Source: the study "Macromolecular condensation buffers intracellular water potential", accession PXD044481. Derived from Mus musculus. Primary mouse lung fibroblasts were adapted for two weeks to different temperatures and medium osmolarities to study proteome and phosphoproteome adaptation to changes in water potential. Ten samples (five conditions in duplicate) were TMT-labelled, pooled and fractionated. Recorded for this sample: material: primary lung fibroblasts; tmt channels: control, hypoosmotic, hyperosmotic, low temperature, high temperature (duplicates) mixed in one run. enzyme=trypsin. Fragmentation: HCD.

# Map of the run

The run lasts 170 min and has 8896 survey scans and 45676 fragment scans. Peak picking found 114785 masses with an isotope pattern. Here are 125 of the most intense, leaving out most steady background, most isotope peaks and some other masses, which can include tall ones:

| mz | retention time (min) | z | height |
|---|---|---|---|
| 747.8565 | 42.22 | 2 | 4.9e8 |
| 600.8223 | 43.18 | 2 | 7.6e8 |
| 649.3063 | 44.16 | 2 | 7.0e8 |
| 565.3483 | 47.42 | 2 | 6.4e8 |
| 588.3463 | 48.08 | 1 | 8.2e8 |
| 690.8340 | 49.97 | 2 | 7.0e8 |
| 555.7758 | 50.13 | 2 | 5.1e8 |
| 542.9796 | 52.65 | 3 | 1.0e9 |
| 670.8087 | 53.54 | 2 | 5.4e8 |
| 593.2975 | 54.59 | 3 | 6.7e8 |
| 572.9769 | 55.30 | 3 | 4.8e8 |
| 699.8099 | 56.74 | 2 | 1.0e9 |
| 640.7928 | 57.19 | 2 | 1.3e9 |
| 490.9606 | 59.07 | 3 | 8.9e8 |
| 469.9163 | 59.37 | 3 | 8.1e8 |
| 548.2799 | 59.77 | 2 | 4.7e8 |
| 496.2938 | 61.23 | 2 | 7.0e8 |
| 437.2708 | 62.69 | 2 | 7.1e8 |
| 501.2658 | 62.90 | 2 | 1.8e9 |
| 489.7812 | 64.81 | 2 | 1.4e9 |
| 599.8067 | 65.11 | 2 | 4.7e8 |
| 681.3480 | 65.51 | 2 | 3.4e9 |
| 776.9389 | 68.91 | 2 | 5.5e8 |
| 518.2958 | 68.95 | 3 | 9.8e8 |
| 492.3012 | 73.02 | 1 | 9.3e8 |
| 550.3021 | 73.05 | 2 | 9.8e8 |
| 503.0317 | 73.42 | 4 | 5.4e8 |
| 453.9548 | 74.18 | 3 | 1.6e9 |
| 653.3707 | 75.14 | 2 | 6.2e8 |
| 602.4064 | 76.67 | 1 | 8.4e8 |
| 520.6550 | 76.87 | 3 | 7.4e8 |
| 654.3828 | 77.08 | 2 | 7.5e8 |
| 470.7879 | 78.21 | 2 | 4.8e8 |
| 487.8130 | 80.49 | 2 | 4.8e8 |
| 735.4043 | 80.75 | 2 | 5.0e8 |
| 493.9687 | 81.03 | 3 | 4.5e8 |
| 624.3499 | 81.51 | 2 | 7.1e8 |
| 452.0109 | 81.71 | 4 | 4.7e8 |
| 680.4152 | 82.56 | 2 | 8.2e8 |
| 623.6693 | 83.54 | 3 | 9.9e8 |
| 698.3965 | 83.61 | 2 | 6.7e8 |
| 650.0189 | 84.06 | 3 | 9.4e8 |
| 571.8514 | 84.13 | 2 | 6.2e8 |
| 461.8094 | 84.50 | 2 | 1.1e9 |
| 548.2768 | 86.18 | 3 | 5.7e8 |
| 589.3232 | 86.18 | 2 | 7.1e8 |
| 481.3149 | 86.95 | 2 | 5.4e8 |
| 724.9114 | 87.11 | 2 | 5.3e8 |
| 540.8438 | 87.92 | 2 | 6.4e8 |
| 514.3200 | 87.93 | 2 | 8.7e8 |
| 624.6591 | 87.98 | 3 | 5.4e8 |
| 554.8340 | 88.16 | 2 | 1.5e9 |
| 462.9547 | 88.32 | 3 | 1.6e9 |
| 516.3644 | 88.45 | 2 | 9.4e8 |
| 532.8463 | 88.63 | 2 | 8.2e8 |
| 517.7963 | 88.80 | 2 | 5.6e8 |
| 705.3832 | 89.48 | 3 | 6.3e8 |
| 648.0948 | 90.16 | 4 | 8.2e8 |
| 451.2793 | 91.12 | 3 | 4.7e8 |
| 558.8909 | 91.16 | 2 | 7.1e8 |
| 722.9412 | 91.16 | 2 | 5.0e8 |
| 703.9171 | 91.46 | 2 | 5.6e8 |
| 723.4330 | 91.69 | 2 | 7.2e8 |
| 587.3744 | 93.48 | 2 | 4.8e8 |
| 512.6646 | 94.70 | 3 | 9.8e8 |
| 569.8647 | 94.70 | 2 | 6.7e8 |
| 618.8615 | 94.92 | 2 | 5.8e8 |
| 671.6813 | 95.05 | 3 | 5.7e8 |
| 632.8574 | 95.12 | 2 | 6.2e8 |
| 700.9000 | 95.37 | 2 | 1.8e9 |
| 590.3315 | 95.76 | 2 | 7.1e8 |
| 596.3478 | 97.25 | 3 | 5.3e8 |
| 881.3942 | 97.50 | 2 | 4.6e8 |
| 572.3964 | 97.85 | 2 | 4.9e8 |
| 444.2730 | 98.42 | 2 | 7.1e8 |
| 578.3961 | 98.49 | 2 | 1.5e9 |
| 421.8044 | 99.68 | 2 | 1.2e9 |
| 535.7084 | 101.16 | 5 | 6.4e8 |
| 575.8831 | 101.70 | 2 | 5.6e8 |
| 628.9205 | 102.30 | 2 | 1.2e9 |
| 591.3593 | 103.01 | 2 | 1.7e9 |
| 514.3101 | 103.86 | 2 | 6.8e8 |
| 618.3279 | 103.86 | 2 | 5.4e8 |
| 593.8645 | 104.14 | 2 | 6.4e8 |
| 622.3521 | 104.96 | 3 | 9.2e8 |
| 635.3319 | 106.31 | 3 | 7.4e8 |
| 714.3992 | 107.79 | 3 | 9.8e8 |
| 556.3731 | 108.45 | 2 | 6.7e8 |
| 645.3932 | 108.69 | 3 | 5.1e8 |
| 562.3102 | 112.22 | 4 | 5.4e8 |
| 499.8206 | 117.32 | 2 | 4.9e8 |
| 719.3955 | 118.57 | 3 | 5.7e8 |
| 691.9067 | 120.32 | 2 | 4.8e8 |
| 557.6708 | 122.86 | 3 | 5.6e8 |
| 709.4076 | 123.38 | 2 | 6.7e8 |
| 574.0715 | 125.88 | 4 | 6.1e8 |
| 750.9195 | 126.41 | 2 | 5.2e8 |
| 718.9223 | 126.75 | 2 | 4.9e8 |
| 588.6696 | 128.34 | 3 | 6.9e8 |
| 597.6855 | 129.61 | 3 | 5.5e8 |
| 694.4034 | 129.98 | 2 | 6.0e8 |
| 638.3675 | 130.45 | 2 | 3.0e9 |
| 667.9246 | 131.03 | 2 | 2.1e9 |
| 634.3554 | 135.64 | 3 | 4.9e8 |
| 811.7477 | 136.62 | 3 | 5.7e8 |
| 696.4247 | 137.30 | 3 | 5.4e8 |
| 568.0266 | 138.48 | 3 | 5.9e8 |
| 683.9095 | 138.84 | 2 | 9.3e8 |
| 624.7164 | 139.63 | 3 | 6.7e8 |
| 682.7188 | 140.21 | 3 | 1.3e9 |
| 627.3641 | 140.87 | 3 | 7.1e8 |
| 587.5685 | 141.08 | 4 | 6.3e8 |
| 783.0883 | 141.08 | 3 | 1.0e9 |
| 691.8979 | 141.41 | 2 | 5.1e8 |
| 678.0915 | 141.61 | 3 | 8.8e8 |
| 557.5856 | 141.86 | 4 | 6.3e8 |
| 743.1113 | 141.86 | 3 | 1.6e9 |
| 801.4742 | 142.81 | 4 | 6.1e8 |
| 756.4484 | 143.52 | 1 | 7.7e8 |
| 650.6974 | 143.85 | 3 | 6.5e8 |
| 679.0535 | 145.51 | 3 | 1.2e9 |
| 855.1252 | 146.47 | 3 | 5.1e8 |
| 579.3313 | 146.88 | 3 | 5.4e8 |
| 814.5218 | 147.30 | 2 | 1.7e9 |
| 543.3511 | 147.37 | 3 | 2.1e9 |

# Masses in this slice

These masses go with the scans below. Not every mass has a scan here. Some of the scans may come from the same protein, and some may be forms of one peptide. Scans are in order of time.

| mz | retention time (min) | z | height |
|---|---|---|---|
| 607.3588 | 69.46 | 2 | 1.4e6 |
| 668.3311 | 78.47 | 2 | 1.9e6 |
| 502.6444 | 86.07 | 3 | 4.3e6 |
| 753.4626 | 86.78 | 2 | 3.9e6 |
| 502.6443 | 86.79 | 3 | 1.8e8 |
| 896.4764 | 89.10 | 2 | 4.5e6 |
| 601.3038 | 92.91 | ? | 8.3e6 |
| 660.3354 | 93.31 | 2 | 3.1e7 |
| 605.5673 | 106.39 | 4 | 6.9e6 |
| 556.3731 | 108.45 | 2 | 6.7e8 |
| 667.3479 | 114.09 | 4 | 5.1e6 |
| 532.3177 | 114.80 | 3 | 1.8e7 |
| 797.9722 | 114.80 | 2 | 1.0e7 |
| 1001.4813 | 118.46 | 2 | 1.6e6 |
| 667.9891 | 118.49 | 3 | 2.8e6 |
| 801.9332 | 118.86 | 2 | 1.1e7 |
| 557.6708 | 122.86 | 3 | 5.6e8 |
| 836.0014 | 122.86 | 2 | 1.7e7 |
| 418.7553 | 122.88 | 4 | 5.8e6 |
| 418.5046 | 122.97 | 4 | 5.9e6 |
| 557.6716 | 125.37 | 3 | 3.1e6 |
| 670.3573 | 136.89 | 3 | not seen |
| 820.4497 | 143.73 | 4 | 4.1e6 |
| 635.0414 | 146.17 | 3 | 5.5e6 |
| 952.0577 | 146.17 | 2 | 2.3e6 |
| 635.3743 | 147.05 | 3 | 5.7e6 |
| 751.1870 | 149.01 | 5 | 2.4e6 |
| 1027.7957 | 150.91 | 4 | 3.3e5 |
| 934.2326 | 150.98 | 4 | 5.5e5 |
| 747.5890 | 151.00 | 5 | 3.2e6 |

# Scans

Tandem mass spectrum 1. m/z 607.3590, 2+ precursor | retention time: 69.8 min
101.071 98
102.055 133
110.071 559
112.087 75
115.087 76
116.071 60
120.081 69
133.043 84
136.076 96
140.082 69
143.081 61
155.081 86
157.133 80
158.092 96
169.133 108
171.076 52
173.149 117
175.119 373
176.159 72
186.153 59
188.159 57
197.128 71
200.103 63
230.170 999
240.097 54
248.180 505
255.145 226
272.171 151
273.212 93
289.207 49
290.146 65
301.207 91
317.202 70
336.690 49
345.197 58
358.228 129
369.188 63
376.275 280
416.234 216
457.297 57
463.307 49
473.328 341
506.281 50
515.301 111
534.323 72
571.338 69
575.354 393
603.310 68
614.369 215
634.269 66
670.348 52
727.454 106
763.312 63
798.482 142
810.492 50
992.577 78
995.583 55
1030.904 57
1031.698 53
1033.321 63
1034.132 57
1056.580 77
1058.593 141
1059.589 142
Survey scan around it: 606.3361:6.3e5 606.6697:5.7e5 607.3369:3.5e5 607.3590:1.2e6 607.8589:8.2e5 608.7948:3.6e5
Annotation: 175.119: y1 +R | 272.171: y2 +P | 798.482: y7 | 301.207: b1 +(tmt)-A | 416.234: b2 +D | 515.301: b3 +V | 614.369: b4 +V | 727.454: b5 +L | 158.092: y1-NH3 | 255.145: y2-NH3 | 369.188: y3-NH3 | 810.492: b6-H2O | 273.212: a1 | 112.087: immonium R-NH3 | 230.170: cleaved tag
Proposed sequence: (tmt)-ADVVLTNPR
Chance of being right: 99%
Protein: Procollagen-lysine,2-oxoglutarate 5-dioxygenase 2 (Plod2, Q9R0B9)

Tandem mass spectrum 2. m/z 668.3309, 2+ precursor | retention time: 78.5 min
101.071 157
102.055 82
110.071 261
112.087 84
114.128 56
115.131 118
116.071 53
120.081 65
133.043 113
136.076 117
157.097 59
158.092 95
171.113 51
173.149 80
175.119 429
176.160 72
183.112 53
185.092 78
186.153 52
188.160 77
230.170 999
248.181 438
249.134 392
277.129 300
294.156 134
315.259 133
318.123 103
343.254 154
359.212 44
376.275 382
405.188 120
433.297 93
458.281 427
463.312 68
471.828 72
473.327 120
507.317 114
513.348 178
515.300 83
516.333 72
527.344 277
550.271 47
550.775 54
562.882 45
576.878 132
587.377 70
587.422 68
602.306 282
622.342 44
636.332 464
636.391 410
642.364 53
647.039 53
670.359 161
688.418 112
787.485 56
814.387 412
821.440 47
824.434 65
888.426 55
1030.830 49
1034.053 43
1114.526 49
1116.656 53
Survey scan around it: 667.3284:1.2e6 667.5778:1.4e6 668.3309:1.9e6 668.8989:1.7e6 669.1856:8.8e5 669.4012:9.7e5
Annotation: 175.119: y1 +R | 343.254: b1 +(tmt)-L | 458.281: b2 +D | 670.359: b4 +PD | 888.426: b6 +M(ox)A | 158.092: y1-NH3 | 318.123: y2-NH3 | 602.306: y5-CH4SO | 814.387: y7-CH4SO | 824.434: b6-CH4SO | 315.259: a1 | 527.344: a3 | 642.364: a4 | 636.332: precursor-CH4SO++ | 112.087: immonium R-NH3 | 133.043: immonium C(cam) | 230.170: cleaved tag
Proposed sequence: (tmt)-LDPDM(ox)ALC(cam)R
Chance of being right: 98%
Protein: Procollagen-lysine,2-oxoglutarate 5-dioxygenase 2 (Plod2, Q9R0B9)

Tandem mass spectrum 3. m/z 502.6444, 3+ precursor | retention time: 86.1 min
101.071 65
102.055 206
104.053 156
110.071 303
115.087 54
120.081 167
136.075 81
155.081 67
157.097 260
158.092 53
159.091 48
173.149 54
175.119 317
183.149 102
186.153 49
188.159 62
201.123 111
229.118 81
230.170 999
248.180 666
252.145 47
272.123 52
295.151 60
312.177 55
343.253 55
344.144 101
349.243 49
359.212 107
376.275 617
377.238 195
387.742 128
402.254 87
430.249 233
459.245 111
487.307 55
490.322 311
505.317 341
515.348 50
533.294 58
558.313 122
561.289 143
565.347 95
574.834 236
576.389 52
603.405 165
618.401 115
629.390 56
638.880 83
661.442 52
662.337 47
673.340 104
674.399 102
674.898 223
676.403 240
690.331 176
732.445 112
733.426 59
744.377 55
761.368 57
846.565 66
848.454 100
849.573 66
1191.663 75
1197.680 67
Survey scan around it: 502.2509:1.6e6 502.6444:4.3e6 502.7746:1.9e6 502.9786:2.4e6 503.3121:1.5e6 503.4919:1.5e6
Annotation: 376.275: y1 +K(tmt) | 387.742: y4++ +QNR | 565.347: y7++ +LIE | 377.238: b1 +(tmt)-F | 490.322: b2 +L | 603.405: b3 +I | 732.445: b4 +E | 515.348: y2-NH3 | 629.390: y3-NH3 | 349.243: a1 | 101.071: immonium Q | 102.055: immonium E | 120.081: immonium F | 230.170: cleaved tag
Proposed sequence: (tmt)-FLIEQNRK(tmt)
Chance of being right: 98%
Protein: Procollagen-lysine,2-oxoglutarate 5-dioxygenase 2 (Plod2, Q9R0B9)

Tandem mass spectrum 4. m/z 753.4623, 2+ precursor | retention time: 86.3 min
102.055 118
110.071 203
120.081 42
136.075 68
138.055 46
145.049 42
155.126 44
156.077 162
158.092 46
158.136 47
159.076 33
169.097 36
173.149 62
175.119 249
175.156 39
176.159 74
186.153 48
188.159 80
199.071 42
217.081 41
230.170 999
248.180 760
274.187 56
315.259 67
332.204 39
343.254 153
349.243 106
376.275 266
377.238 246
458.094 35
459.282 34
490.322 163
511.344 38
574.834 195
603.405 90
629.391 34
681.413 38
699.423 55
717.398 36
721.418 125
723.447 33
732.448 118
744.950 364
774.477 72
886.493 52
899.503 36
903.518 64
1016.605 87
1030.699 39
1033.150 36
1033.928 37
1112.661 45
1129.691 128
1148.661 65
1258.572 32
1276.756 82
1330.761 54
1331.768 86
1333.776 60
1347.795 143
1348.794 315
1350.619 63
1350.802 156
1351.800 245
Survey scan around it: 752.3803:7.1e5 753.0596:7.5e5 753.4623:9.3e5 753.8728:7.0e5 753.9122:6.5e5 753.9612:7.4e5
Same neutral mass as scan 3, at another charge and at about the same time. Recurring here: that scan's b1, b2, b3, b4 and y1.
Annotation: 376.275: y1 +K(tmt) | 774.477: y4 +QNR | 903.518: y5 +E | 1016.605: y6 +I | 1129.691: y7 +L | 377.238: b1 +(tmt)-F | 490.322: b2 +L | 603.405: b3 +I | 732.448: b4 +E | 629.391: y3-NH3 | 886.493: y5-NH3 | 349.243: a1 | 744.950: precursor-NH3++ | 102.055: immonium E | 120.081: immonium F | 230.170: cleaved tag
Proposed sequence: (tmt)-FLIEQNRK(tmt)
Chance of being right: 99%
Protein: Procollagen-lysine,2-oxoglutarate 5-dioxygenase 2 (Plod2, Q9R0B9)

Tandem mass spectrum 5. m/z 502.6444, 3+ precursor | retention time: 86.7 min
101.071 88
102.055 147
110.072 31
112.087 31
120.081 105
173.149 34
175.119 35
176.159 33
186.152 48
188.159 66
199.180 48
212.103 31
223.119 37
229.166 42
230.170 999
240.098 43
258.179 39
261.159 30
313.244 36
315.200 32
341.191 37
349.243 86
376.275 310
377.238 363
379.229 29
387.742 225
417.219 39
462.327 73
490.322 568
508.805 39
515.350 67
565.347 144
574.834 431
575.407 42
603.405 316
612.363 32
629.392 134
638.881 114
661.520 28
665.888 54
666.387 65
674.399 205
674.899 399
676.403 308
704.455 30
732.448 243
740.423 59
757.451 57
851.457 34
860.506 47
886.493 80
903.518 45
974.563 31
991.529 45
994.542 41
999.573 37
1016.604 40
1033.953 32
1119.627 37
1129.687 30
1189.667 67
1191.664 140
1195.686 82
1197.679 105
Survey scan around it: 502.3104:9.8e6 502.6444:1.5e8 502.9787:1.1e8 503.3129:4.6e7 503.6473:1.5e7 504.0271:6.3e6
The same precursor as scan 3. Recurring here: that scan's b1, b2, b3, b4, y1, y4++ and y7++.
Annotation: 376.275: y1 +K(tmt) | 387.742: y4++ +QNR | 903.518: y5 +E | 1016.604: y6 +I | 508.805: y6++ | 1129.687: y7 +L | 565.347: y7++ | 377.238: b1 +(tmt)-F | 490.322: b2 +L | 603.405: b3 +I | 732.448: b4 +E | 860.506: b5 +Q | 515.350: y2-NH3 | 258.179: y2-NH3++ | 629.392: y3-NH3 | 315.200: y3-NH3++ | 757.451: y4-NH3 | 379.229: y4-NH3++ | 886.493: y5-NH3 | 999.573: y6-NH3 | 349.243: a1 | 462.327: a2 | 575.407: a3 | 704.455: a4 | 101.071: immonium Q | 102.055: immonium E | 112.087: immonium R-NH3 | 120.081: immonium F | 230.170: cleaved tag
Proposed sequence: (tmt)-FLIEQNRK(tmt)
Chance of being right: 99%
Protein: Procollagen-lysine,2-oxoglutarate 5-dioxygenase 2 (Plod2, Q9R0B9)

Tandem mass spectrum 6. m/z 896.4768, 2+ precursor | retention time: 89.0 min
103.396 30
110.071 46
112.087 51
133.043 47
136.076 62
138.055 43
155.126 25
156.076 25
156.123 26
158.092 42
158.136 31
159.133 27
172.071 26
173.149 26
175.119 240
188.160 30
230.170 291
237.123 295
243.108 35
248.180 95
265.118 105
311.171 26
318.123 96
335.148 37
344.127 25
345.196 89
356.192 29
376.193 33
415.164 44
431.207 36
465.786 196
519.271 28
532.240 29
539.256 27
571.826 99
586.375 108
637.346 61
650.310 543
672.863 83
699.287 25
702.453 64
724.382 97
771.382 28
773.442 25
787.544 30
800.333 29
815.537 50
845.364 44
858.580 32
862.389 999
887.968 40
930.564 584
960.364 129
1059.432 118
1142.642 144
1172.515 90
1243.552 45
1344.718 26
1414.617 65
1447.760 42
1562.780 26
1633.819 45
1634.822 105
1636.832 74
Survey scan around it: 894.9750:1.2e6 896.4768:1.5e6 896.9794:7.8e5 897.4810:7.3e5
Annotation: 175.119: y1 +R | 335.148: y2 +C(cam) | 519.271: y4 +AL | 650.310: y5 +M | 862.389: y7 +PD | 1447.760: y10 +K(tmt)LD | 724.382: y10++ | 345.196: b1 +(tmt)-D | 702.453: b2 +K(tmt) | 815.537: b3 +L | 930.564: b4 +D | 1142.642: b6 +PD | 571.826: b6++ | 637.346: b7++ +M | 1344.718: b8 +A | 672.863: b8++ | 158.092: y1-NH3 | 318.123: y2-NH3 | 431.207: y3-NH3 | 845.364: y7-NH3 | 787.544: a3 | 887.968: precursor-NH3++ | 344.127: internal PDM | 415.164: internal PDMA | 586.375: internal K(tmt)LD | 112.087: immonium R-NH3 | 133.043: immonium C(cam) | 230.170: cleaved tag
Proposed sequence: (tmt)-DK(tmt)LDPDMALC(cam)R
Chance of being right: 99%
Protein: Procollagen-lysine,2-oxoglutarate 5-dioxygenase 2 (Plod2, Q9R0B9)

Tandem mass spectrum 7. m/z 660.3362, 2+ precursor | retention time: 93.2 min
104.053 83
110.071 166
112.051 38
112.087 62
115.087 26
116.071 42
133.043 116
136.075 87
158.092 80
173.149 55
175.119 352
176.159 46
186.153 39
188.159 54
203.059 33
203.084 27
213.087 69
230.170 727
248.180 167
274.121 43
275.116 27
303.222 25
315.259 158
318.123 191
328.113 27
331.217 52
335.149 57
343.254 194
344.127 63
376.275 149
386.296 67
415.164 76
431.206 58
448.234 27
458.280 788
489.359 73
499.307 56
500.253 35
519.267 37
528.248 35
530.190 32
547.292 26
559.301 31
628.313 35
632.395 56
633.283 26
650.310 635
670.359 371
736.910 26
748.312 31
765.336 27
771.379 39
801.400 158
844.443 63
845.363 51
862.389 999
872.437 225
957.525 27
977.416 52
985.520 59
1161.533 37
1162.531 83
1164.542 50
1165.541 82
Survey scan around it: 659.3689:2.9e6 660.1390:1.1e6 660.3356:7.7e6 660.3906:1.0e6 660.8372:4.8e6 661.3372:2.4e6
Compared with scan 2, the neutral mass is about 15.99 Da lighter. The peaks in common include that scan's b1, b2, b4 and y1. Shifted by that mass: scan 2's b6 to 872.437.
Annotation: 175.119: y1 +R | 335.149: y2 +C(cam) | 448.234: y3 +L | 519.267: y4 +A | 650.310: y5 +M | 765.336: y6 +D | 862.389: y7 +P | 977.416: y8 +D | 343.254: b1 +(tmt)-L | 458.280: b2 +D | 670.359: b4 +PD | 801.400: b5 +M | 872.437: b6 +A | 985.520: b7 +L | 158.092: y1-NH3 | 318.123: y2-NH3 | 431.206: y3-NH3 | 633.283: y5-NH3 | 748.312: y6-NH3 | 845.363: y7-NH3 | 315.259: a1 | 844.443: a6 | 957.525: a7 | 203.084: internal MA | 213.087: internal DP | 274.121: internal LC(cam) | 328.113: internal DPD | 344.127: internal PDM | 415.164: internal PDMA | 528.248: internal PDMAL | 104.053: immonium M | 112.087: immonium R-NH3 | 133.043: immonium C(cam) | 230.170: cleaved tag
Proposed sequence: (tmt)-LDPDMALC(cam)R
Chance of being right: 99%
Protein: Procollagen-lysine,2-oxoglutarate 5-dioxygenase 2 (Plod2, Q9R0B9)

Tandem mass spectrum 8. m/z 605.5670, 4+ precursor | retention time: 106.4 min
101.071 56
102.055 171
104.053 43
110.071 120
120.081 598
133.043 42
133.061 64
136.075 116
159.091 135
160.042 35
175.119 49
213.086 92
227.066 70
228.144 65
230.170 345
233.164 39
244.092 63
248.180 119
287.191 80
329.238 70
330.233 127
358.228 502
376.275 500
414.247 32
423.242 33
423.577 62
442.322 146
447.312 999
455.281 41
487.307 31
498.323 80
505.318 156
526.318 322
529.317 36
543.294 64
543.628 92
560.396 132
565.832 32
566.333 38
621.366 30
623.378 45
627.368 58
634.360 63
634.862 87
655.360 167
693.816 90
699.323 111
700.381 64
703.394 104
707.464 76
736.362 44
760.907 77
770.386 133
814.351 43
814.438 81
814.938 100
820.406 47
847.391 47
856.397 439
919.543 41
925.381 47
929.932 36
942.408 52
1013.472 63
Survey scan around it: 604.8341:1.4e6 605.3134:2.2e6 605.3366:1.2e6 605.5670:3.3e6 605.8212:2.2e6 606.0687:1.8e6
Annotation: 376.275: y1 +K(tmt) | 447.312: y2 +A | 560.396: y3 +I | 707.464: y4 +F | 919.543: y6 +PD | 623.378: y9++ +GRL | 703.394: y10++ +C(cam) | 760.907: y11++ +D | 287.191: b1 +(tmt)-G | 358.228: b2 +A | 455.281: b3 +P | 526.318: b4 +A | 655.360: b5 +E | 770.386: b6 +D | 1013.472: b8 +QD | 693.816: b11++ +C(cam)GR | 856.397: b14++ +LPD | 929.932: b15++ +F | 847.391: b14-H2O++ | 330.233: a2 | 498.323: a4 | 627.368: a5 | 213.086: internal PD | 244.092: internal DQ | 101.071: immonium Q | 102.055: immonium E | 120.081: immonium F | 133.043: immonium C(cam) | 230.170: cleaved tag
Proposed sequence: (tmt)-GAPAEDQDC(cam)GRLPDFIAK(tmt) at M+1
Chance of being right: 99%
Protein: Sortilin (Sort1, Q6PHU5)

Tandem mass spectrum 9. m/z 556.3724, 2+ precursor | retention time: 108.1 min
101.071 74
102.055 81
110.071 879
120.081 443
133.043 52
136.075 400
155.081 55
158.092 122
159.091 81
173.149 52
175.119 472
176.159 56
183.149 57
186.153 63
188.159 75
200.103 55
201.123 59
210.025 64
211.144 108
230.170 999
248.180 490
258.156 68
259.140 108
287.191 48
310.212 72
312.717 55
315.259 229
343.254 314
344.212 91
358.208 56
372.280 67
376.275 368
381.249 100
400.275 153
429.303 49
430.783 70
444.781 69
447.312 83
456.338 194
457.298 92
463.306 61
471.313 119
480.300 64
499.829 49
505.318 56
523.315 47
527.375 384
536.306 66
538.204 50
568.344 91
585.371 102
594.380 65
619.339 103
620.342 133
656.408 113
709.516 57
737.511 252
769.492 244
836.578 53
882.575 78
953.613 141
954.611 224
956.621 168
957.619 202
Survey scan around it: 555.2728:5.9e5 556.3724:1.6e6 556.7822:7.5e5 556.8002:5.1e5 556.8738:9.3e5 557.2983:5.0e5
Annotation: 175.119: y1 +R | 585.371: y5 | 656.408: y6 +A | 769.492: y7 +I | 343.254: b1 +(tmt)-I | 456.338: b2 +I | 527.375: b3 +A | 737.511: b5 +PL | 836.578: b6 +V | 158.092: y1-NH3 | 258.156: y2-H2O | 259.140: y2-NH3 | 358.208: y3-NH3 | 568.344: y5-NH3 | 315.259: a1 | 709.516: a5 | 310.212: internal PLV | 381.249: internal APLV | 230.170: cleaved tag
Proposed sequence: (tmt)-IIAPLVTR
Chance of being right: 99%
Protein: Procollagen-lysine,2-oxoglutarate 5-dioxygenase 2 (Plod2, Q9R0B9)

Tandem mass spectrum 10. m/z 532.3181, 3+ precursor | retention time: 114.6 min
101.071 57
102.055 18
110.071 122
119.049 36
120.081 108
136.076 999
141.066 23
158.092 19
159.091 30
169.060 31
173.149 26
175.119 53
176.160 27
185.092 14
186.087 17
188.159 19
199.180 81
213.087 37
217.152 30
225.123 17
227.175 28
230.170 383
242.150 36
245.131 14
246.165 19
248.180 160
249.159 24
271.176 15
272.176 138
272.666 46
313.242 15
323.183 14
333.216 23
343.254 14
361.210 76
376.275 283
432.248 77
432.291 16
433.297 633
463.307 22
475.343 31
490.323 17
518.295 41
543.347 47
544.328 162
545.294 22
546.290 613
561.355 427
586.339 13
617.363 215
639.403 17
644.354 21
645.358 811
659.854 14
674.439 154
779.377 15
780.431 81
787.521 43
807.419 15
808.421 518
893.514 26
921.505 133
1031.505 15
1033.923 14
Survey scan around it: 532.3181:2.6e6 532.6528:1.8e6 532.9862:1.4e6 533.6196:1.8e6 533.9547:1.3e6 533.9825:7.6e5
Annotation: 376.275: y1 +K(tmt) | 433.297: y2 +G | 217.152: y2++ | 561.355: y3 +Q | 674.439: y4 +I | 787.521: y5 +L | 361.210: b1 +(tmt)-M | 432.248: b2 +A | 546.290: b3 +N | 645.358: b4 +V | 808.421: b5 +Y | 921.505: b6 +L | 543.347: y3-H2O | 544.328: y3-NH3 | 272.666: y3-NH3++ | 333.216: a1 | 518.295: a3 | 617.363: a4 | 780.431: a5 | 893.514: a6 | 158.092: internal AN-CO | 186.087: internal AN | 199.180: internal LI-CO | 227.175: internal LI | 242.150: internal IQ | 101.071: immonium Q | 136.076: immonium Y | 230.170: cleaved tag
Proposed sequence: (tmt)-MANVYLIQGK(tmt)
Chance of being right: 99%
Protein: Procollagen-lysine,2-oxoglutarate 5-dioxygenase 2 (Plod2, Q9R0B9)

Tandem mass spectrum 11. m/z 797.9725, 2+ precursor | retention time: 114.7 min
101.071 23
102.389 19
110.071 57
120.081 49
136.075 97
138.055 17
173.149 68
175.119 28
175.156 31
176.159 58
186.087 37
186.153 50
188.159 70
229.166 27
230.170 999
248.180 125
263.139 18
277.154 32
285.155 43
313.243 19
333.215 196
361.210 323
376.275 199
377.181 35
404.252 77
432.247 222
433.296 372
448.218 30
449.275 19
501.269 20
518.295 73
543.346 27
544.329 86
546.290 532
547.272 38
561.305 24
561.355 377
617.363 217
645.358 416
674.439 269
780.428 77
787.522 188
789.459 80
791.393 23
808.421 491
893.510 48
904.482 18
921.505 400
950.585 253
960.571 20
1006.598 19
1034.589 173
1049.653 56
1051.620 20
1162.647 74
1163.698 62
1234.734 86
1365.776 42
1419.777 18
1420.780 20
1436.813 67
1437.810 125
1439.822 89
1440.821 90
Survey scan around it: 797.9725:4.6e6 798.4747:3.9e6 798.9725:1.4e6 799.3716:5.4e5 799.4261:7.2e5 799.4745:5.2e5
Same neutral mass as scan 10, at another charge and at about the same time. The peaks in common include that scan's b4, b5, b6, y1, y2, y3, y4 and y5.
Annotation: 376.275: y1 +K(tmt) | 433.296: y2 +G | 561.355: y3 +Q | 674.439: y4 +I | 787.522: y5 +L | 950.585: y6 +Y | 1049.653: y7 +V | 1163.698: y8 +N | 1234.734: y9 +A | 361.210: b1 +(tmt)-M | 432.247: b2 +A | 546.290: b3 +N | 645.358: b4 +V | 808.421: b5 +Y | 921.505: b6 +L | 1034.589: b7 +I | 1162.647: b8 +Q | 543.346: y3-H2O | 544.329: y3-NH3 | 791.393: b5-NH3 | 904.482: b6-NH3 | 333.215: a1 | 404.252: a2 | 518.295: a3 | 617.363: a4 | 780.428: a5 | 893.510: a6 | 1006.598: a7 | 789.459: precursor-NH3++ | 186.087: internal AN | 263.139: internal VY | 277.154: internal YL | 285.155: internal ANV | 377.181: internal NVY | 448.218: internal ANVY | 101.071: immonium Q | 136.075: immonium Y | 230.170: cleaved tag
Proposed sequence: (tmt)-MANVYLIQGK(tmt)
Chance of being right: 99%
Protein: Procollagen-lysine,2-oxoglutarate 5-dioxygenase 2 (Plod2, Q9R0B9)

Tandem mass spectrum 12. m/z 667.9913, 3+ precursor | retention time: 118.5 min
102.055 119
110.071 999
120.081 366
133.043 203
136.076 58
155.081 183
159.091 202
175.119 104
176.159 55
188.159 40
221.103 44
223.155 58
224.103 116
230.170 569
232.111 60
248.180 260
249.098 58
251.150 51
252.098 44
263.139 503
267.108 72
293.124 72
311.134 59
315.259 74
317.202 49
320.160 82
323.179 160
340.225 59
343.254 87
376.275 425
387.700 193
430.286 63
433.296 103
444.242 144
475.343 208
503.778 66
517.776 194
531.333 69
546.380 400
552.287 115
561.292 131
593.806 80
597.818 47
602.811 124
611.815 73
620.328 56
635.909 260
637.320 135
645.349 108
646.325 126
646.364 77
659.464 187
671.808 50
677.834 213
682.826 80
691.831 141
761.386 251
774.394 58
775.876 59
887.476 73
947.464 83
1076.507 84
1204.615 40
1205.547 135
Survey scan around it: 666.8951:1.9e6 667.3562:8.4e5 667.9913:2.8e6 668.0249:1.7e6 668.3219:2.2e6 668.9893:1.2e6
Annotation: 263.139: y2 +PF | 320.160: y3 +G | 645.349: b4 | 323.179: b4++ | 774.394: b5 +E | 387.700: b5++ | 887.476: b6 +L | 444.242: b6++ | 517.776: b7++ +F | 561.292: b8++ +S | 611.815: b9++ +T | 691.831: b10++ +C(cam) | 552.287: b8-H2O++ | 1204.615: b9-H2O | 602.811: b9-H2O++ | 682.826: b10-H2O++ | 775.876: b12-H2O++ | 102.055: immonium E | 120.081: immonium F | 133.043: immonium C(cam) | 230.170: cleaved tag
Proposed sequence: (tmt)-RGSDELFSTC(cam)VSNGPF
Chance of being right: 99%
Protein: Polypyrimidine tract-binding protein 1 (Ptbp1, P17225)

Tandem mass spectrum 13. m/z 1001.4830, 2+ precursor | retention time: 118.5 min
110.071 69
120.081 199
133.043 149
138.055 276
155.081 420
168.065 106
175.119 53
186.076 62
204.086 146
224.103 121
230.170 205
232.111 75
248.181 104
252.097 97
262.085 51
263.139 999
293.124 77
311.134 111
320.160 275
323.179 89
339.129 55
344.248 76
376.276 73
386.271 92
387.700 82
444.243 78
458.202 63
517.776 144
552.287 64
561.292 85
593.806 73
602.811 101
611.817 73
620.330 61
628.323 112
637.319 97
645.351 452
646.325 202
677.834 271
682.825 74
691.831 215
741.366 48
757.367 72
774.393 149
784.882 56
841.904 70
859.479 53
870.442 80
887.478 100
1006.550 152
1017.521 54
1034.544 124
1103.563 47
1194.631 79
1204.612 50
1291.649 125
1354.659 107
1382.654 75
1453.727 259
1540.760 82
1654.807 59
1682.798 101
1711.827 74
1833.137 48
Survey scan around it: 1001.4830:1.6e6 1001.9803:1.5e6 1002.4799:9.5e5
Same neutral mass as scan 12, at another charge and at about the same time. Recurring here: scan 12's b4, b5, b6, b8++, b9++, b10++, y2 and y3.
Annotation: 263.139: y2 +PF | 320.160: y3 +G | 386.271: b1 +(tmt)-R | 645.351: b4 +GSD | 774.393: b5 +E | 887.478: b6 +L | 1034.544: b7 +F | 561.292: b8++ +S | 611.817: b9++ +T | 1382.654: b10 +C(cam) | 691.831: b10++ | 741.366: b11++ +V | 784.882: b12++ +S | 1682.798: b13 +N | 841.904: b13++ | 628.323: b4-NH3 | 757.367: b5-NH3 | 1017.521: b7-NH3 | 1103.563: b8-H2O | 552.287: b8-H2O++ | 1204.612: b9-H2O | 602.811: b9-H2O++ | 682.825: b10-H2O++ | 859.479: a6 | 1006.550: a7 | 1354.659: a10 | 1654.807: a13 | 155.081: internal GP | 262.085: internal TC(cam) | 120.081: immonium F | 133.043: immonium C(cam) | 230.170: cleaved tag
Proposed sequence: (tmt)-RGSDELFSTC(cam)VSNGPF
Chance of being right: 99%
Protein: Polypyrimidine tract-binding protein 1 (Ptbp1, P17225)

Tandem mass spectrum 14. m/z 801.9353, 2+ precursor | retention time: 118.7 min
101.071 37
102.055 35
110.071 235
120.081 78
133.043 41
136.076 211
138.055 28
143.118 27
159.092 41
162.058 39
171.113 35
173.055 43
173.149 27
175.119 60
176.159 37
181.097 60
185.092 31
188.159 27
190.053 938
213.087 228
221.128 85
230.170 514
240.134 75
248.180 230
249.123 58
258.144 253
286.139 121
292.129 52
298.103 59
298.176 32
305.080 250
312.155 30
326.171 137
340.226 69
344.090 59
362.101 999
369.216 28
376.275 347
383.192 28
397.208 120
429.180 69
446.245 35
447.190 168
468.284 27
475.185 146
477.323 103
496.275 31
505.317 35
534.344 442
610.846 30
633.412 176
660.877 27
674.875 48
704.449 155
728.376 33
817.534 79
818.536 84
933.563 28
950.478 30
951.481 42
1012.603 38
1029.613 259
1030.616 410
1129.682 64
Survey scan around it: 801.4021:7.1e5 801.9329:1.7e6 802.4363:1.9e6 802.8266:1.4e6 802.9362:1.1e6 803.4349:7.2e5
Annotation: 376.275: y1 +K(tmt) | 477.323: y2 +T | 534.344: y3 +G | 633.412: y4 +V | 704.449: y5 +A | 817.534: y6 +I | 1029.613: y8 +PD | 190.053: b1 +(ac)-M(ox) | 305.080: b2 +D | 362.101: b3 +G | 475.185: b4 +I | 298.103: b3-CH4SO | 344.090: b3-H2O | 162.058: a1 | 447.190: a4 | 143.118: internal GI-CO | 171.113: internal GI | 173.055: internal DG | 185.092: internal PD-CO | 213.087: internal PD | 240.134: internal VGT-H2O | 258.144: internal VGT | 286.139: internal DGI | 312.155: internal VPD | 326.171: internal PDI | 397.208: internal PDIA | 496.275: internal PDIAV | 230.170: cleaved tag | 818.536: y6 isotope
Proposed sequence: (ac)-M(ox)DGIVPDIAVGTK(tmt)
Chance of being right: 99%
Protein: Polypyrimidine tract-binding protein 1 (Ptbp1, P17225)

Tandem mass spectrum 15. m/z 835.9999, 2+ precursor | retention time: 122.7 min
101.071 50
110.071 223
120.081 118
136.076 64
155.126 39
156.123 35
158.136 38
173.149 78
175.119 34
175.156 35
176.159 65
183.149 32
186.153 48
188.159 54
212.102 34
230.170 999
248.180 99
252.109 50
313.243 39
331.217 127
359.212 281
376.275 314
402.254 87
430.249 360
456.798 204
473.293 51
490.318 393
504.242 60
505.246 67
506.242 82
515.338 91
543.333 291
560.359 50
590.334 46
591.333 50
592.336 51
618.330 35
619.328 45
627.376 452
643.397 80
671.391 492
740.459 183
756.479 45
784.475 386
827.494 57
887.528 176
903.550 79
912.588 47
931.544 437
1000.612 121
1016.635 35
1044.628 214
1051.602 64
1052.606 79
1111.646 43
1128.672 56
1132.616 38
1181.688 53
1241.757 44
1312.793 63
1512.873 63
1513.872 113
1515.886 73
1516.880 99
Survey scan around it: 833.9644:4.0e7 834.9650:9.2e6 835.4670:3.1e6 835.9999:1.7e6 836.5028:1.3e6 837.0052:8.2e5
Annotation: 376.275: y1 +K(tmt) | 490.318: y2 +N | 627.376: y3 +H | 740.459: y4 +I | 887.528: y5 +F | 1000.612: y6 +L | 1128.672: y7 +Q | 1241.757: y8 +L | 1312.793: y9 +A | 359.212: b1 +(tmt)-E | 430.249: b2 +A | 543.333: b3 +L | 671.391: b4 +Q | 784.475: b5 +L | 931.544: b6 +F | 1044.628: b7 +I | 1181.688: b8 +H | 473.293: y2-NH3 | 1111.646: y7-NH3 | 331.217: a1 | 402.254: a2 | 515.338: a3 | 643.397: a4 | 756.479: a5 | 903.550: a6 | 1016.635: a7 | 827.494: precursor-NH3++ | 252.109: internal HN | 101.071: immonium Q | 110.071: immonium H | 120.081: immonium F | 230.170: cleaved tag
Proposed sequence: (tmt)-EALQLFIHNK(tmt)
Chance of being right: 99%
Protein: Procollagen-lysine,2-oxoglutarate 5-dioxygenase 2 (Plod2, Q9R0B9)

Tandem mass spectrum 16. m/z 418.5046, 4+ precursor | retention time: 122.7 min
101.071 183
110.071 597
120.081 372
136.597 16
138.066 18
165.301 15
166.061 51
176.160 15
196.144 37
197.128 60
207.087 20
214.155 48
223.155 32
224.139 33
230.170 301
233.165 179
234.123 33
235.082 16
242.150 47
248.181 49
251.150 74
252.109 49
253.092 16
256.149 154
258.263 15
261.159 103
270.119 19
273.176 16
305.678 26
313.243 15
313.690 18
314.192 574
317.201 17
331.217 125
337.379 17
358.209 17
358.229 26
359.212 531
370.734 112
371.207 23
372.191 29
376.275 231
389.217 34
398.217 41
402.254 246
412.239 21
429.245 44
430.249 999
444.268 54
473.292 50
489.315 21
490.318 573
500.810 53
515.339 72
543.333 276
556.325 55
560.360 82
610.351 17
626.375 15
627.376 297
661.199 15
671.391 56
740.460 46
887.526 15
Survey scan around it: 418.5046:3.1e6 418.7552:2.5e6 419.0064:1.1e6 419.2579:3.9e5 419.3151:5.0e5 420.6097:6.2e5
The same neutral mass as scan 15, at another charge and at about the same time. Shared peaks include scan 15's b2, b3, b4, y1, y2, y3, y4 and y5.
Annotation: 376.275: y1 +K(tmt) | 490.318: y2 +N | 627.376: y3 +H | 314.192: y3++ | 740.460: y4 +I | 370.734: y4++ | 887.526: y5 +F | 444.268: y5++ | 500.810: y6++ +L | 359.212: b1 +(tmt)-E | 430.249: b2 +A | 543.333: b3 +L | 671.391: b4 +Q | 473.292: y2-NH3 | 610.351: y3-NH3 | 305.678: y3-NH3++ | 556.325: y7-NH3++ | 412.239: b2-H2O | 331.217: a1 | 402.254: a2 | 515.339: a3 | 214.155: internal LQ-CO | 223.155: internal IH-CO | 233.165: internal LF-CO | 242.150: internal LQ | 251.150: internal IH | 252.109: internal HN | 261.159: internal LF | 389.217: internal QLF | 398.217: internal FIH | 101.071: immonium Q | 110.071: immonium H | 120.081: immonium F | 230.170: cleaved tag
Proposed sequence: (tmt)-EALQLFIHNK(tmt)
Chance of being right: 99%
Protein: Procollagen-lysine,2-oxoglutarate 5-dioxygenase 2 (Plod2, Q9R0B9)

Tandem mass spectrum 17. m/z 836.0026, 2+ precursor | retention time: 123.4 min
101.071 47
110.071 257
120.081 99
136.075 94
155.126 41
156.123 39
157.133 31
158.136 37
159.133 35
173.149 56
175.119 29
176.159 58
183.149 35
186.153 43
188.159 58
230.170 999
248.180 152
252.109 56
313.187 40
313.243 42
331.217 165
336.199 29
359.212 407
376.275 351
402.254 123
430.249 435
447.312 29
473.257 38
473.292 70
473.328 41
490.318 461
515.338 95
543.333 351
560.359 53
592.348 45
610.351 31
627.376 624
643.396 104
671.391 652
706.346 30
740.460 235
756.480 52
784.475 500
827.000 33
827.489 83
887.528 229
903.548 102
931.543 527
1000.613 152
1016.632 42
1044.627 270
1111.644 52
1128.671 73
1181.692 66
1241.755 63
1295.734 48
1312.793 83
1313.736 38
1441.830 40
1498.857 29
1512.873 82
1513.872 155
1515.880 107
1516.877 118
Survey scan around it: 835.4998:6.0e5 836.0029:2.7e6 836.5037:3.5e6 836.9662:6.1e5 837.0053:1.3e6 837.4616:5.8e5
Same neutral mass as scan 16, in a different charge state. The peaks in common include scan 16's b2, b3, b4, y1, y2, y3, y4 and y5.
Annotation: 376.275: y1 +K(tmt) | 490.318: y2 +N | 627.376: y3 +H | 740.460: y4 +I | 887.528: y5 +F | 1000.613: y6 +L | 1128.671: y7 +Q | 1241.755: y8 +L | 1312.793: y9 +A | 359.212: b1 +(tmt)-E | 430.249: b2 +A | 543.333: b3 +L | 671.391: b4 +Q | 784.475: b5 +L | 931.543: b6 +F | 1044.627: b7 +I | 1181.692: b8 +H | 1295.734: b9 +N | 473.292: y2-NH3 | 610.351: y3-NH3 | 1111.644: y7-NH3 | 331.217: a1 | 402.254: a2 | 515.338: a3 | 643.396: a4 | 756.480: a5 | 903.548: a6 | 1016.632: a7 | 827.000: precursor-H2O++ | 827.489: precursor-NH3++ | 252.109: internal HN | 313.187: internal ALQ | 101.071: immonium Q | 110.071: immonium H | 120.081: immonium F | 230.170: cleaved tag
Proposed sequence: (tmt)-EALQLFIHNK(tmt)
Chance of being right: 99%
Protein: Procollagen-lysine,2-oxoglutarate 5-dioxygenase 2 (Plod2, Q9R0B9)

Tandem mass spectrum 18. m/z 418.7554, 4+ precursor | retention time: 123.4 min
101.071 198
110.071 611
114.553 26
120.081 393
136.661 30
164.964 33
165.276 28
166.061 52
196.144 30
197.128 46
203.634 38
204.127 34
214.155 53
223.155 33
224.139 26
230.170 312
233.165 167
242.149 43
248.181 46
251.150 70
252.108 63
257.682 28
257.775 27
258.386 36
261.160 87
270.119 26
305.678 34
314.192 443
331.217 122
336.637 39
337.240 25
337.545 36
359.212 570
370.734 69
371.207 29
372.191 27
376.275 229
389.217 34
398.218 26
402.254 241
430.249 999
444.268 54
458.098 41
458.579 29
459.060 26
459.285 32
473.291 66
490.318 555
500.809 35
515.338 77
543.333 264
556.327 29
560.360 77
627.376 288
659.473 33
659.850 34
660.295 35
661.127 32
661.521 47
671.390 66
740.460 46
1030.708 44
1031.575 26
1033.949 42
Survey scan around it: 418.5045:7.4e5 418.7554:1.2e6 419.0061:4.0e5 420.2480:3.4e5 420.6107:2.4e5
Annotation: 376.275: y1 +K(tmt) | 490.318: y2 +N | 627.376: y3 +H | 314.192: y3++ | 740.460: y4 +I | 370.734: y4++ | 444.268: y5++ +F | 500.809: y6++ +L | 359.212: b1 +(tmt)-E | 430.249: b2 +A | 543.333: b3 +L | 671.390: b4 +Q | 473.291: y2-NH3 | 305.678: y3-NH3++ | 556.327: y7-NH3++ | 331.217: a1 | 402.254: a2 | 515.338: a3 | 214.155: internal LQ-CO | 223.155: internal IH-CO | 233.165: internal LF-CO | 242.149: internal LQ | 251.150: internal IH | 252.108: internal HN | 261.160: internal LF | 389.217: internal QLF | 398.218: internal FIH | 101.071: immonium Q | 110.071: immonium H | 120.081: immonium F | 230.170: cleaved tag
Proposed sequence: (tmt)-EALQLFIHNK(tmt) at M+1
Chance of being right: 99%
Protein: Procollagen-lysine,2-oxoglutarate 5-dioxygenase 2 (Plod2, Q9R0B9)

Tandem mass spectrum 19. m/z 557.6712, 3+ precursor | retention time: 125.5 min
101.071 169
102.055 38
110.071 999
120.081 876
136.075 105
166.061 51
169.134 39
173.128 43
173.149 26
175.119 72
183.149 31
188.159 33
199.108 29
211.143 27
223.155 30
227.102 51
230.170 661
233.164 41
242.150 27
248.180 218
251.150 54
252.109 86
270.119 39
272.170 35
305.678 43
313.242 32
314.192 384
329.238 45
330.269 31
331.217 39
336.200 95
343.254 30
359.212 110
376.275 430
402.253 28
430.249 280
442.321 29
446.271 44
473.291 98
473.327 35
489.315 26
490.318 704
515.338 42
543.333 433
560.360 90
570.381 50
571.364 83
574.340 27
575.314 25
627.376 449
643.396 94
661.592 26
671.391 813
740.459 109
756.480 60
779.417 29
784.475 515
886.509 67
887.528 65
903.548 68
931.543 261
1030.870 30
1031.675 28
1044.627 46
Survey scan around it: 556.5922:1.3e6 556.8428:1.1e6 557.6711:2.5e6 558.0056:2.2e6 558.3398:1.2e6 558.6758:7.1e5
Same neutral mass as scan 17, in a different charge state, but 2 min later. The peaks in common include scan 17's b5, b6, b7, y1, y2, y3, y4 and y5.
Annotation: 376.275: y1 +K(tmt) | 490.318: y2 +N | 627.376: y3 +H | 314.192: y3++ | 740.459: y4 +I | 887.528: y5 +F | 359.212: b1 +(tmt)-E | 430.249: b2 +A | 543.333: b3 +L | 671.391: b4 +Q | 784.475: b5 +L | 931.543: b6 +F | 1044.627: b7 +I | 473.291: y2-NH3 | 305.678: y3-NH3++ | 331.217: a1 | 402.253: a2 | 515.338: a3 | 643.396: a4 | 756.480: a5 | 903.548: a6 | 223.155: internal IH-CO | 242.150: internal LQ | 251.150: internal IH | 252.109: internal HN | 101.071: immonium Q | 102.055: immonium E | 110.071: immonium H | 120.081: immonium F | 230.170: cleaved tag
Proposed sequence: (tmt)-EALQLFIHNK(tmt)
Chance of being right: 99%
Protein: Procollagen-lysine,2-oxoglutarate 5-dioxygenase 2 (Plod2, Q9R0B9)

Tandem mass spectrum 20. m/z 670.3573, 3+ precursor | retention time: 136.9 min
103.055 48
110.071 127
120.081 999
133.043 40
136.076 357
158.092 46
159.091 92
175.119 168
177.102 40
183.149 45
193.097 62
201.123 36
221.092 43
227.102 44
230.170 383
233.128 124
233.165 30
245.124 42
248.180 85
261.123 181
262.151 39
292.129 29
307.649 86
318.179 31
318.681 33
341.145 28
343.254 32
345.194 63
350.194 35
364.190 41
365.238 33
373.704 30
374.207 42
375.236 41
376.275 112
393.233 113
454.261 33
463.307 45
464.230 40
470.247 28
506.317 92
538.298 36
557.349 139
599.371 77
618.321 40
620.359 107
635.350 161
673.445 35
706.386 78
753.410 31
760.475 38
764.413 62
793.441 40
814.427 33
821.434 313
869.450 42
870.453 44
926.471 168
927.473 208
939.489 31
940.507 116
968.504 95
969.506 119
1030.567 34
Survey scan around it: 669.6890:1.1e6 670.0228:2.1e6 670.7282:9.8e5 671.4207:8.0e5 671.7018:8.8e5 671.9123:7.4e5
Annotation: 175.119: y1 +R | 262.151: y2 +S | 375.236: y3 +I | 538.298: y4 +Y | 635.350: y5 +P | 318.179: y5++ | 706.386: y6 +A | 869.450: y7 +Y | 926.471: y8 +G | 393.233: b1 +(tmt)-Y | 506.317: b2 +L | 620.359: b3 +N | 764.413: b5 +SG | 821.434: b6 +G | 968.504: b7 +F | 158.092: y1-NH3 | 245.124: y2-NH3 | 618.321: y5-NH3 | 365.238: a1 | 793.441: a6 | 940.507: a7 | 193.097: internal GY-CO | 201.123: internal IS | 221.092: internal GY | 233.128: internal PY-CO | 261.123: internal PY | 292.129: internal GYA | 374.207: internal PYI | 120.081: immonium F | 136.076: immonium Y | 230.170: cleaved tag | 318.681: y5++ isotope | 870.453: y7 isotope | 927.473: y8 isotope | 969.506: b7 isotope
Proposed sequence: (tmt)-YLNSGGFIGYAPYISR at M+2
Chance of being right: 99%
Protein: Procollagen-lysine,2-oxoglutarate 5-dioxygenase 2 (Plod2, Q9R0B9)

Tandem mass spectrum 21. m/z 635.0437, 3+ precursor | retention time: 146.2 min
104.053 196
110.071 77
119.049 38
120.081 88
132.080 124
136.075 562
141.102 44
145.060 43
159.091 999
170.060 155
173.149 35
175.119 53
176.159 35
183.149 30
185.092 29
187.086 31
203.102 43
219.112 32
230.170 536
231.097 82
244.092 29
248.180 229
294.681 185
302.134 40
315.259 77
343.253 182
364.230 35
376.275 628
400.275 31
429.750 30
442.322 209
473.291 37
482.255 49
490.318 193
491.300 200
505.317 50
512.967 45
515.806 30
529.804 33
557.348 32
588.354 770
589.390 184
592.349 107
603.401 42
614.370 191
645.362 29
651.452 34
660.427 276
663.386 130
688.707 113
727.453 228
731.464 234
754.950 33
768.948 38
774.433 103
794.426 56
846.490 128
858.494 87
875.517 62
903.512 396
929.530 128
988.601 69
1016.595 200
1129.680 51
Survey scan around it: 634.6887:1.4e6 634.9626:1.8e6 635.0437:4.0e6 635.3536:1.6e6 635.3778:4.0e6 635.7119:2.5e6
Annotation: 376.275: y1 +K(tmt) | 491.300: y2 +D | 588.354: y3 +P | 294.681: y3++ | 774.433: y4 +W | 343.253: b1 +(tmt)-I | 442.322: b2 +V | 589.390: b3 +F | 660.427: b4 +A | 731.464: b5 +A | 846.490: b6 +D | 903.512: b7 +G | 1016.595: b8 +L | 1129.680: b9 +L | 473.291: y2-H2O | 315.259: a1 | 875.517: a7 | 988.601: a8 | 219.112: internal FA | 244.092: internal ADG | 120.081: immonium F | 159.091: immonium W | 230.170: cleaved tag
Proposed sequence: (tmt)-IVFAADGLLWPDK(tmt)
Chance of being right: 99%
Protein: Procollagen-lysine,2-oxoglutarate 5-dioxygenase 2 (Plod2, Q9R0B9)

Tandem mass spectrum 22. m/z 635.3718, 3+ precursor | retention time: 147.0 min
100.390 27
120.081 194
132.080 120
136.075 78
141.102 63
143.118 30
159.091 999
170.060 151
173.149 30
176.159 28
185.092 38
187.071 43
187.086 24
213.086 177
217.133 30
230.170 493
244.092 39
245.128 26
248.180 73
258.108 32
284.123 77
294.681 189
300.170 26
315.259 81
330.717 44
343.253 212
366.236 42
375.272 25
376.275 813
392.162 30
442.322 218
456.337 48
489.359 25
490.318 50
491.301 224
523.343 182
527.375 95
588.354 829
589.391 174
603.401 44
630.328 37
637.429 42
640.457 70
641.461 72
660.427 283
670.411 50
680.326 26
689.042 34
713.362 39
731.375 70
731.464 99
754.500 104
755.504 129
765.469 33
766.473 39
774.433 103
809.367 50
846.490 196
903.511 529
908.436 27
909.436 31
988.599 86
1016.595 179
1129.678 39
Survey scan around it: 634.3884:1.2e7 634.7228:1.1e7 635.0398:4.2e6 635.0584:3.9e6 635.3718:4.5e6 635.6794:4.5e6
Annotation: 376.275: y1 +K(tmt) | 491.301: y2 +D | 588.354: y3 +P | 294.681: y3++ | 774.433: y4 +W | 343.253: b1 +(tmt)-I | 442.322: b2 +V | 589.391: b3 +F | 660.427: b4 +A | 731.464: b5 +A | 846.490: b6 +D | 903.511: b7 +G | 1016.595: b8 +L | 1129.678: b9 +L | 315.259: a1 | 988.599: a8 | 185.092: internal PD-CO | 187.071: internal AD | 213.086: internal PD | 244.092: internal ADG | 258.108: internal AAD | 300.170: internal LW | 120.081: immonium F | 159.091: immonium W | 230.170: cleaved tag
Proposed sequence: (tmt)-IVFAADGLLWPDK(tmt) at M+1
Chance of being right: 99%
Protein: Procollagen-lysine,2-oxoglutarate 5-dioxygenase 2 (Plod2, Q9R0B9)

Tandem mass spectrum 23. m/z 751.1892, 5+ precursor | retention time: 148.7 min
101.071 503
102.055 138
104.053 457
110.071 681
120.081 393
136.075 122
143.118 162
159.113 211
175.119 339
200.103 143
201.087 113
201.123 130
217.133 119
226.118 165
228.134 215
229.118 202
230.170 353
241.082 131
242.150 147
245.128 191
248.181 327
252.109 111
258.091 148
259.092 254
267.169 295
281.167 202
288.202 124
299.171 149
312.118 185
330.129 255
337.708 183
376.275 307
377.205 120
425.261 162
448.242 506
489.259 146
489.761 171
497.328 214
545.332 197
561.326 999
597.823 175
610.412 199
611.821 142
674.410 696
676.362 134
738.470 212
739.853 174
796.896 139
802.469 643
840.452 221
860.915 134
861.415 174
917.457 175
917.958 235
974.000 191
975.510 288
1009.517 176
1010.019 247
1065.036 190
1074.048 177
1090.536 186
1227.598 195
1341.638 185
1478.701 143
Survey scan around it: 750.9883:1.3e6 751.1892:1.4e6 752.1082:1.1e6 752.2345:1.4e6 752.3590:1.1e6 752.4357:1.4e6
Annotation: 175.119: y1 +R | 288.202: y2 +L | 425.261: y3 +H | 676.362: y5 +NH | 975.510: y8 +LGE | 1090.536: y9 +D | 1227.598: y10 +H | 1341.638: y11 +N | 1478.701: y12 +H | 739.853: y12++ | 860.915: y14++ +EL | 917.457: y15++ +I | 974.000: y16++ +L | 1009.517: y17++ +A | 377.205: b1 +(tmt)-M(ox) | 448.242: b2 +A | 561.326: b3 +L | 674.410: b4 +I | 802.469: b5 +Q | 1065.036: y18-NH3++ | 497.328: b3-CH4SO | 610.412: b4-CH4SO | 738.470: b5-CH4SO | 200.103: internal QA | 201.087: internal EA | 201.123: internal VE-CO | 228.134: internal VQ | 229.118: internal VE | 241.082: internal EE-H2O | 242.150: internal IQ | 252.109: internal HN | 259.092: internal EE | 299.171: internal AVQ | 312.118: internal EEA-H2O | 330.129: internal EEA | 101.071: immonium Q | 102.055: immonium E | 104.053: immonium M | 110.071: immonium H | 230.170: cleaved tag | 861.415: y14++ isotope | 917.958: y15++ isotope | 1010.019: y17++ isotope
Proposed sequence: (tmt)-M(ox)ALIQMGSVEEAVQALIELHNHDLGENHHLR at M+2
Chance of being right: 98%
Protein: Polypyrimidine tract-binding protein 1 (Ptbp1, P17225)

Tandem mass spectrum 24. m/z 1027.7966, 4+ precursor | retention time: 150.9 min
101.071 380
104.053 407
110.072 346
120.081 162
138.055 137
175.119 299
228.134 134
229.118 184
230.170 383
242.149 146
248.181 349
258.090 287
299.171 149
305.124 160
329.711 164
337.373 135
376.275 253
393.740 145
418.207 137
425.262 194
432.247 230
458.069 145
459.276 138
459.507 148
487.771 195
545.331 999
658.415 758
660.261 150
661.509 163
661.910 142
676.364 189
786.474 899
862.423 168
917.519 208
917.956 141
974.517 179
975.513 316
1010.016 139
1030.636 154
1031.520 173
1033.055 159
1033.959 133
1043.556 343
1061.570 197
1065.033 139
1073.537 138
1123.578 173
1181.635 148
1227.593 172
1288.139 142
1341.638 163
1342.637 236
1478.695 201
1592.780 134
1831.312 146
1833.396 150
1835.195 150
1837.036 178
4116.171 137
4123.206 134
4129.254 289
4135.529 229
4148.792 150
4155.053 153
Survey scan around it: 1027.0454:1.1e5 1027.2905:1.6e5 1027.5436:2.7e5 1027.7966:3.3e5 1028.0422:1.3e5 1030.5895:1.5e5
Annotation: 175.119: y1 +R | 425.262: y3 +HL | 676.364: y5 +NH | 862.423: y7 +GE | 975.513: y8 +L | 1227.593: y10 +HD | 1341.638: y11 +N | 1478.695: y12 +H | 1073.537: y18++ | 1065.033: y18-NH3++ | 101.071: immonium Q | 104.053: immonium M | 110.072: immonium H | 230.170: cleaved tag | 1342.637: y11 isotope
Proposed sequence: (tmt)-K(tmt)M(ox)ALIQMGSVEEAVQALIELHNHDLGENHHLR at M+1
Chance of being right: 45%
Lower-ranked matches: (tmt)-K(tmt)MALIQM(ox)GSVEEAVQALIELHNHDLGENHHLR at M+1 (35%); (tmt)-K(tmt)M(ox)ALIQMGSVEEAVQALIELHN(deam)HDLGENHHLR (10%)
Protein: Polypyrimidine tract-binding protein 1 (Ptbp1, P17225)

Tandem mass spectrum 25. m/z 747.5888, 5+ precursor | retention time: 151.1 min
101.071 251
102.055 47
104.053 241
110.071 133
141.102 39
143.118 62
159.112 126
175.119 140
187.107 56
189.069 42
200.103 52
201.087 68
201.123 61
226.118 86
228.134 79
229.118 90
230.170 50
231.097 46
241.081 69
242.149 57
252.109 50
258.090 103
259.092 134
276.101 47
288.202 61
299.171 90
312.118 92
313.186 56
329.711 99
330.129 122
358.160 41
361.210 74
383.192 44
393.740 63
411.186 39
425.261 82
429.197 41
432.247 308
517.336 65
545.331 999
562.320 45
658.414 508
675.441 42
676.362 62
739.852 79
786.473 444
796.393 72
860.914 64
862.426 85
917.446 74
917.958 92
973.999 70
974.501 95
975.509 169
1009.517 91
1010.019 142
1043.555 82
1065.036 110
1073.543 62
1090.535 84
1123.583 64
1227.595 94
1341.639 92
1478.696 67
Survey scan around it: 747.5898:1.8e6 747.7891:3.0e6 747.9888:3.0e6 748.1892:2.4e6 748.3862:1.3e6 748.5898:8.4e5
Annotation: 175.119: y1 +R | 288.202: y2 +L | 425.261: y3 +H | 562.320: y4 +H | 676.362: y5 +N | 862.426: y7 +GE | 975.509: y8 +L | 1090.535: y9 +D | 1227.595: y10 +H | 1341.639: y11 +N | 1478.696: y12 +H | 739.852: y12++ | 796.393: y13++ +L | 860.914: y14++ +E | 973.999: y16++ +LI | 1009.517: y17++ +A | 1073.543: y18++ +Q | 361.210: b1 +(tmt)-M | 432.247: b2 +A | 545.331: b3 +L | 658.414: b4 +I | 786.473: b5 +Q | 1065.036: y18-NH3++ | 1043.555: b8-H2O | 517.336: a3 | 159.112: internal SV-CO | 187.107: internal SV | 189.069: internal MG | 200.103: internal QA | 201.087: internal EA | 201.123: internal VE-CO | 228.134: internal VQ | 229.118: internal VE | 231.097: internal EE-CO | 241.081: internal EE-H2O | 242.149: internal IQ | 252.109: internal HN | 258.090: internal MGS-H2O | 259.092: internal EE | 276.101: internal MGS | 299.171: internal AVQ | 312.118: internal EEA-H2O | 313.186: internal QAL | 330.129: internal EEA | 358.160: internal VEE | 429.197: internal VEEA | 101.071: immonium Q | 102.055: immonium E | 104.053: immonium M | 110.071: immonium H | 230.170: cleaved tag | 974.501: y16++ isotope | 1010.019: y17++ isotope
Proposed sequence: (tmt)-MALIQMGSVEEAVQALIELHNHDLGENHHLR
Chance of being right: 99%
Protein: Polypyrimidine tract-binding protein 1 (Ptbp1, P17225)

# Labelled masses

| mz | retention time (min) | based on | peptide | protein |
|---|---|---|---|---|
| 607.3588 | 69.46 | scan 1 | (tmt)-ADVVLTNPR | Plod2 |
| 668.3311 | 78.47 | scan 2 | (tmt)-LDPDM(ox)ALC(cam)R | Plod2 |
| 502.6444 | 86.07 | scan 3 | (tmt)-FLIEQNRK(tmt) | Plod2 |
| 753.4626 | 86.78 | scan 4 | (tmt)-FLIEQNRK(tmt) | Plod2 |
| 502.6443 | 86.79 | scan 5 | (tmt)-FLIEQNRK(tmt) | Plod2 |
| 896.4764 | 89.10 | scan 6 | (tmt)-DK(tmt)LDPDMALC(cam)R | Plod2 |
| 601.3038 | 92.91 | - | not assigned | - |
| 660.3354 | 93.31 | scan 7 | (tmt)-LDPDMALC(cam)R | Plod2 |
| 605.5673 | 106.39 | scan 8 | (tmt)-GAPAEDQDC(cam)GRLPDFIAK(tmt) at M+1 | Sort1 |
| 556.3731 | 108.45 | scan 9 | (tmt)-IIAPLVTR | Plod2 |
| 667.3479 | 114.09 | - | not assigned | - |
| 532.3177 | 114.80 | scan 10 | (tmt)-MANVYLIQGK(tmt) | Plod2 |
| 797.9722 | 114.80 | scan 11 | (tmt)-MANVYLIQGK(tmt) | Plod2 |
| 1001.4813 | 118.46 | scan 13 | (tmt)-RGSDELFSTC(cam)VSNGPF | Ptbp1 |
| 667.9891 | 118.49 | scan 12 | (tmt)-RGSDELFSTC(cam)VSNGPF | Ptbp1 |
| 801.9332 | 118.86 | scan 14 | (ac)-M(ox)DGIVPDIAVGTK(tmt) | Ptbp1 |
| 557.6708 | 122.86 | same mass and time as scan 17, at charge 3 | (tmt)-EALQLFIHNK(tmt) | Plod2 |
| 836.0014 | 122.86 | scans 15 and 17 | (tmt)-EALQLFIHNK(tmt) | Plod2 |
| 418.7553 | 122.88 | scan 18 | (tmt)-EALQLFIHNK(tmt) at M+1 | Plod2 |
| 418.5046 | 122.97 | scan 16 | (tmt)-EALQLFIHNK(tmt) | Plod2 |
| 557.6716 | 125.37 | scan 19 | (tmt)-EALQLFIHNK(tmt) | Plod2 |
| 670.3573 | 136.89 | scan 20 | (tmt)-YLNSGGFIGYAPYISR at M+2 | Plod2 |
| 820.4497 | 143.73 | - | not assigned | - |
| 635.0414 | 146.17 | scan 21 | (tmt)-IVFAADGLLWPDK(tmt) | Plod2 |
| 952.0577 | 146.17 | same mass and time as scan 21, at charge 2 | (tmt)-IVFAADGLLWPDK(tmt) | Plod2 |
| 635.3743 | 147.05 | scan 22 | (tmt)-IVFAADGLLWPDK(tmt) at M+1 | Plod2 |
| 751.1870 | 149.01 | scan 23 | (tmt)-M(ox)ALIQMGSVEEAVQALIELHNHDLGENHHLR at M+2 | Ptbp1 |
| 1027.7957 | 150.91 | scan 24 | (tmt)-K(tmt)M(ox)ALIQMGSVEEAVQALIELHNHDLGENHHLR at M+1 (modification uncertain) | Ptbp1 |
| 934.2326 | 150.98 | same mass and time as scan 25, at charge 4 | (tmt)-MALIQMGSVEEAVQALIELHNHDLGENHHLR | Ptbp1 |
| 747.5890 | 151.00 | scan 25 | (tmt)-MALIQMGSVEEAVQALIELHNHDLGENHHLR | Ptbp1 |

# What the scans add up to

- Scans 1, 2, 3, 4, 5, 6, 7, 9, 10, 11, 15, 16, 17, 18, 19, 20, 21 and 22: 9 peptides of Procollagen-lysine,2-oxoglutarate 5-dioxygenase 2 (Plod2, Q9R0B9). These scans cover residues 136-148, 163-178, 326-335, 393-401, 405-420, 461-470 and 485-495 of its 737 residues.
- Scans 12, 13, 14, 23, 24 and 25: 4 peptides of Polypyrimidine tract-binding protein 1 (Ptbp1, P17225). These scans cover residues 1-29 and 516-547 of its 555 residues.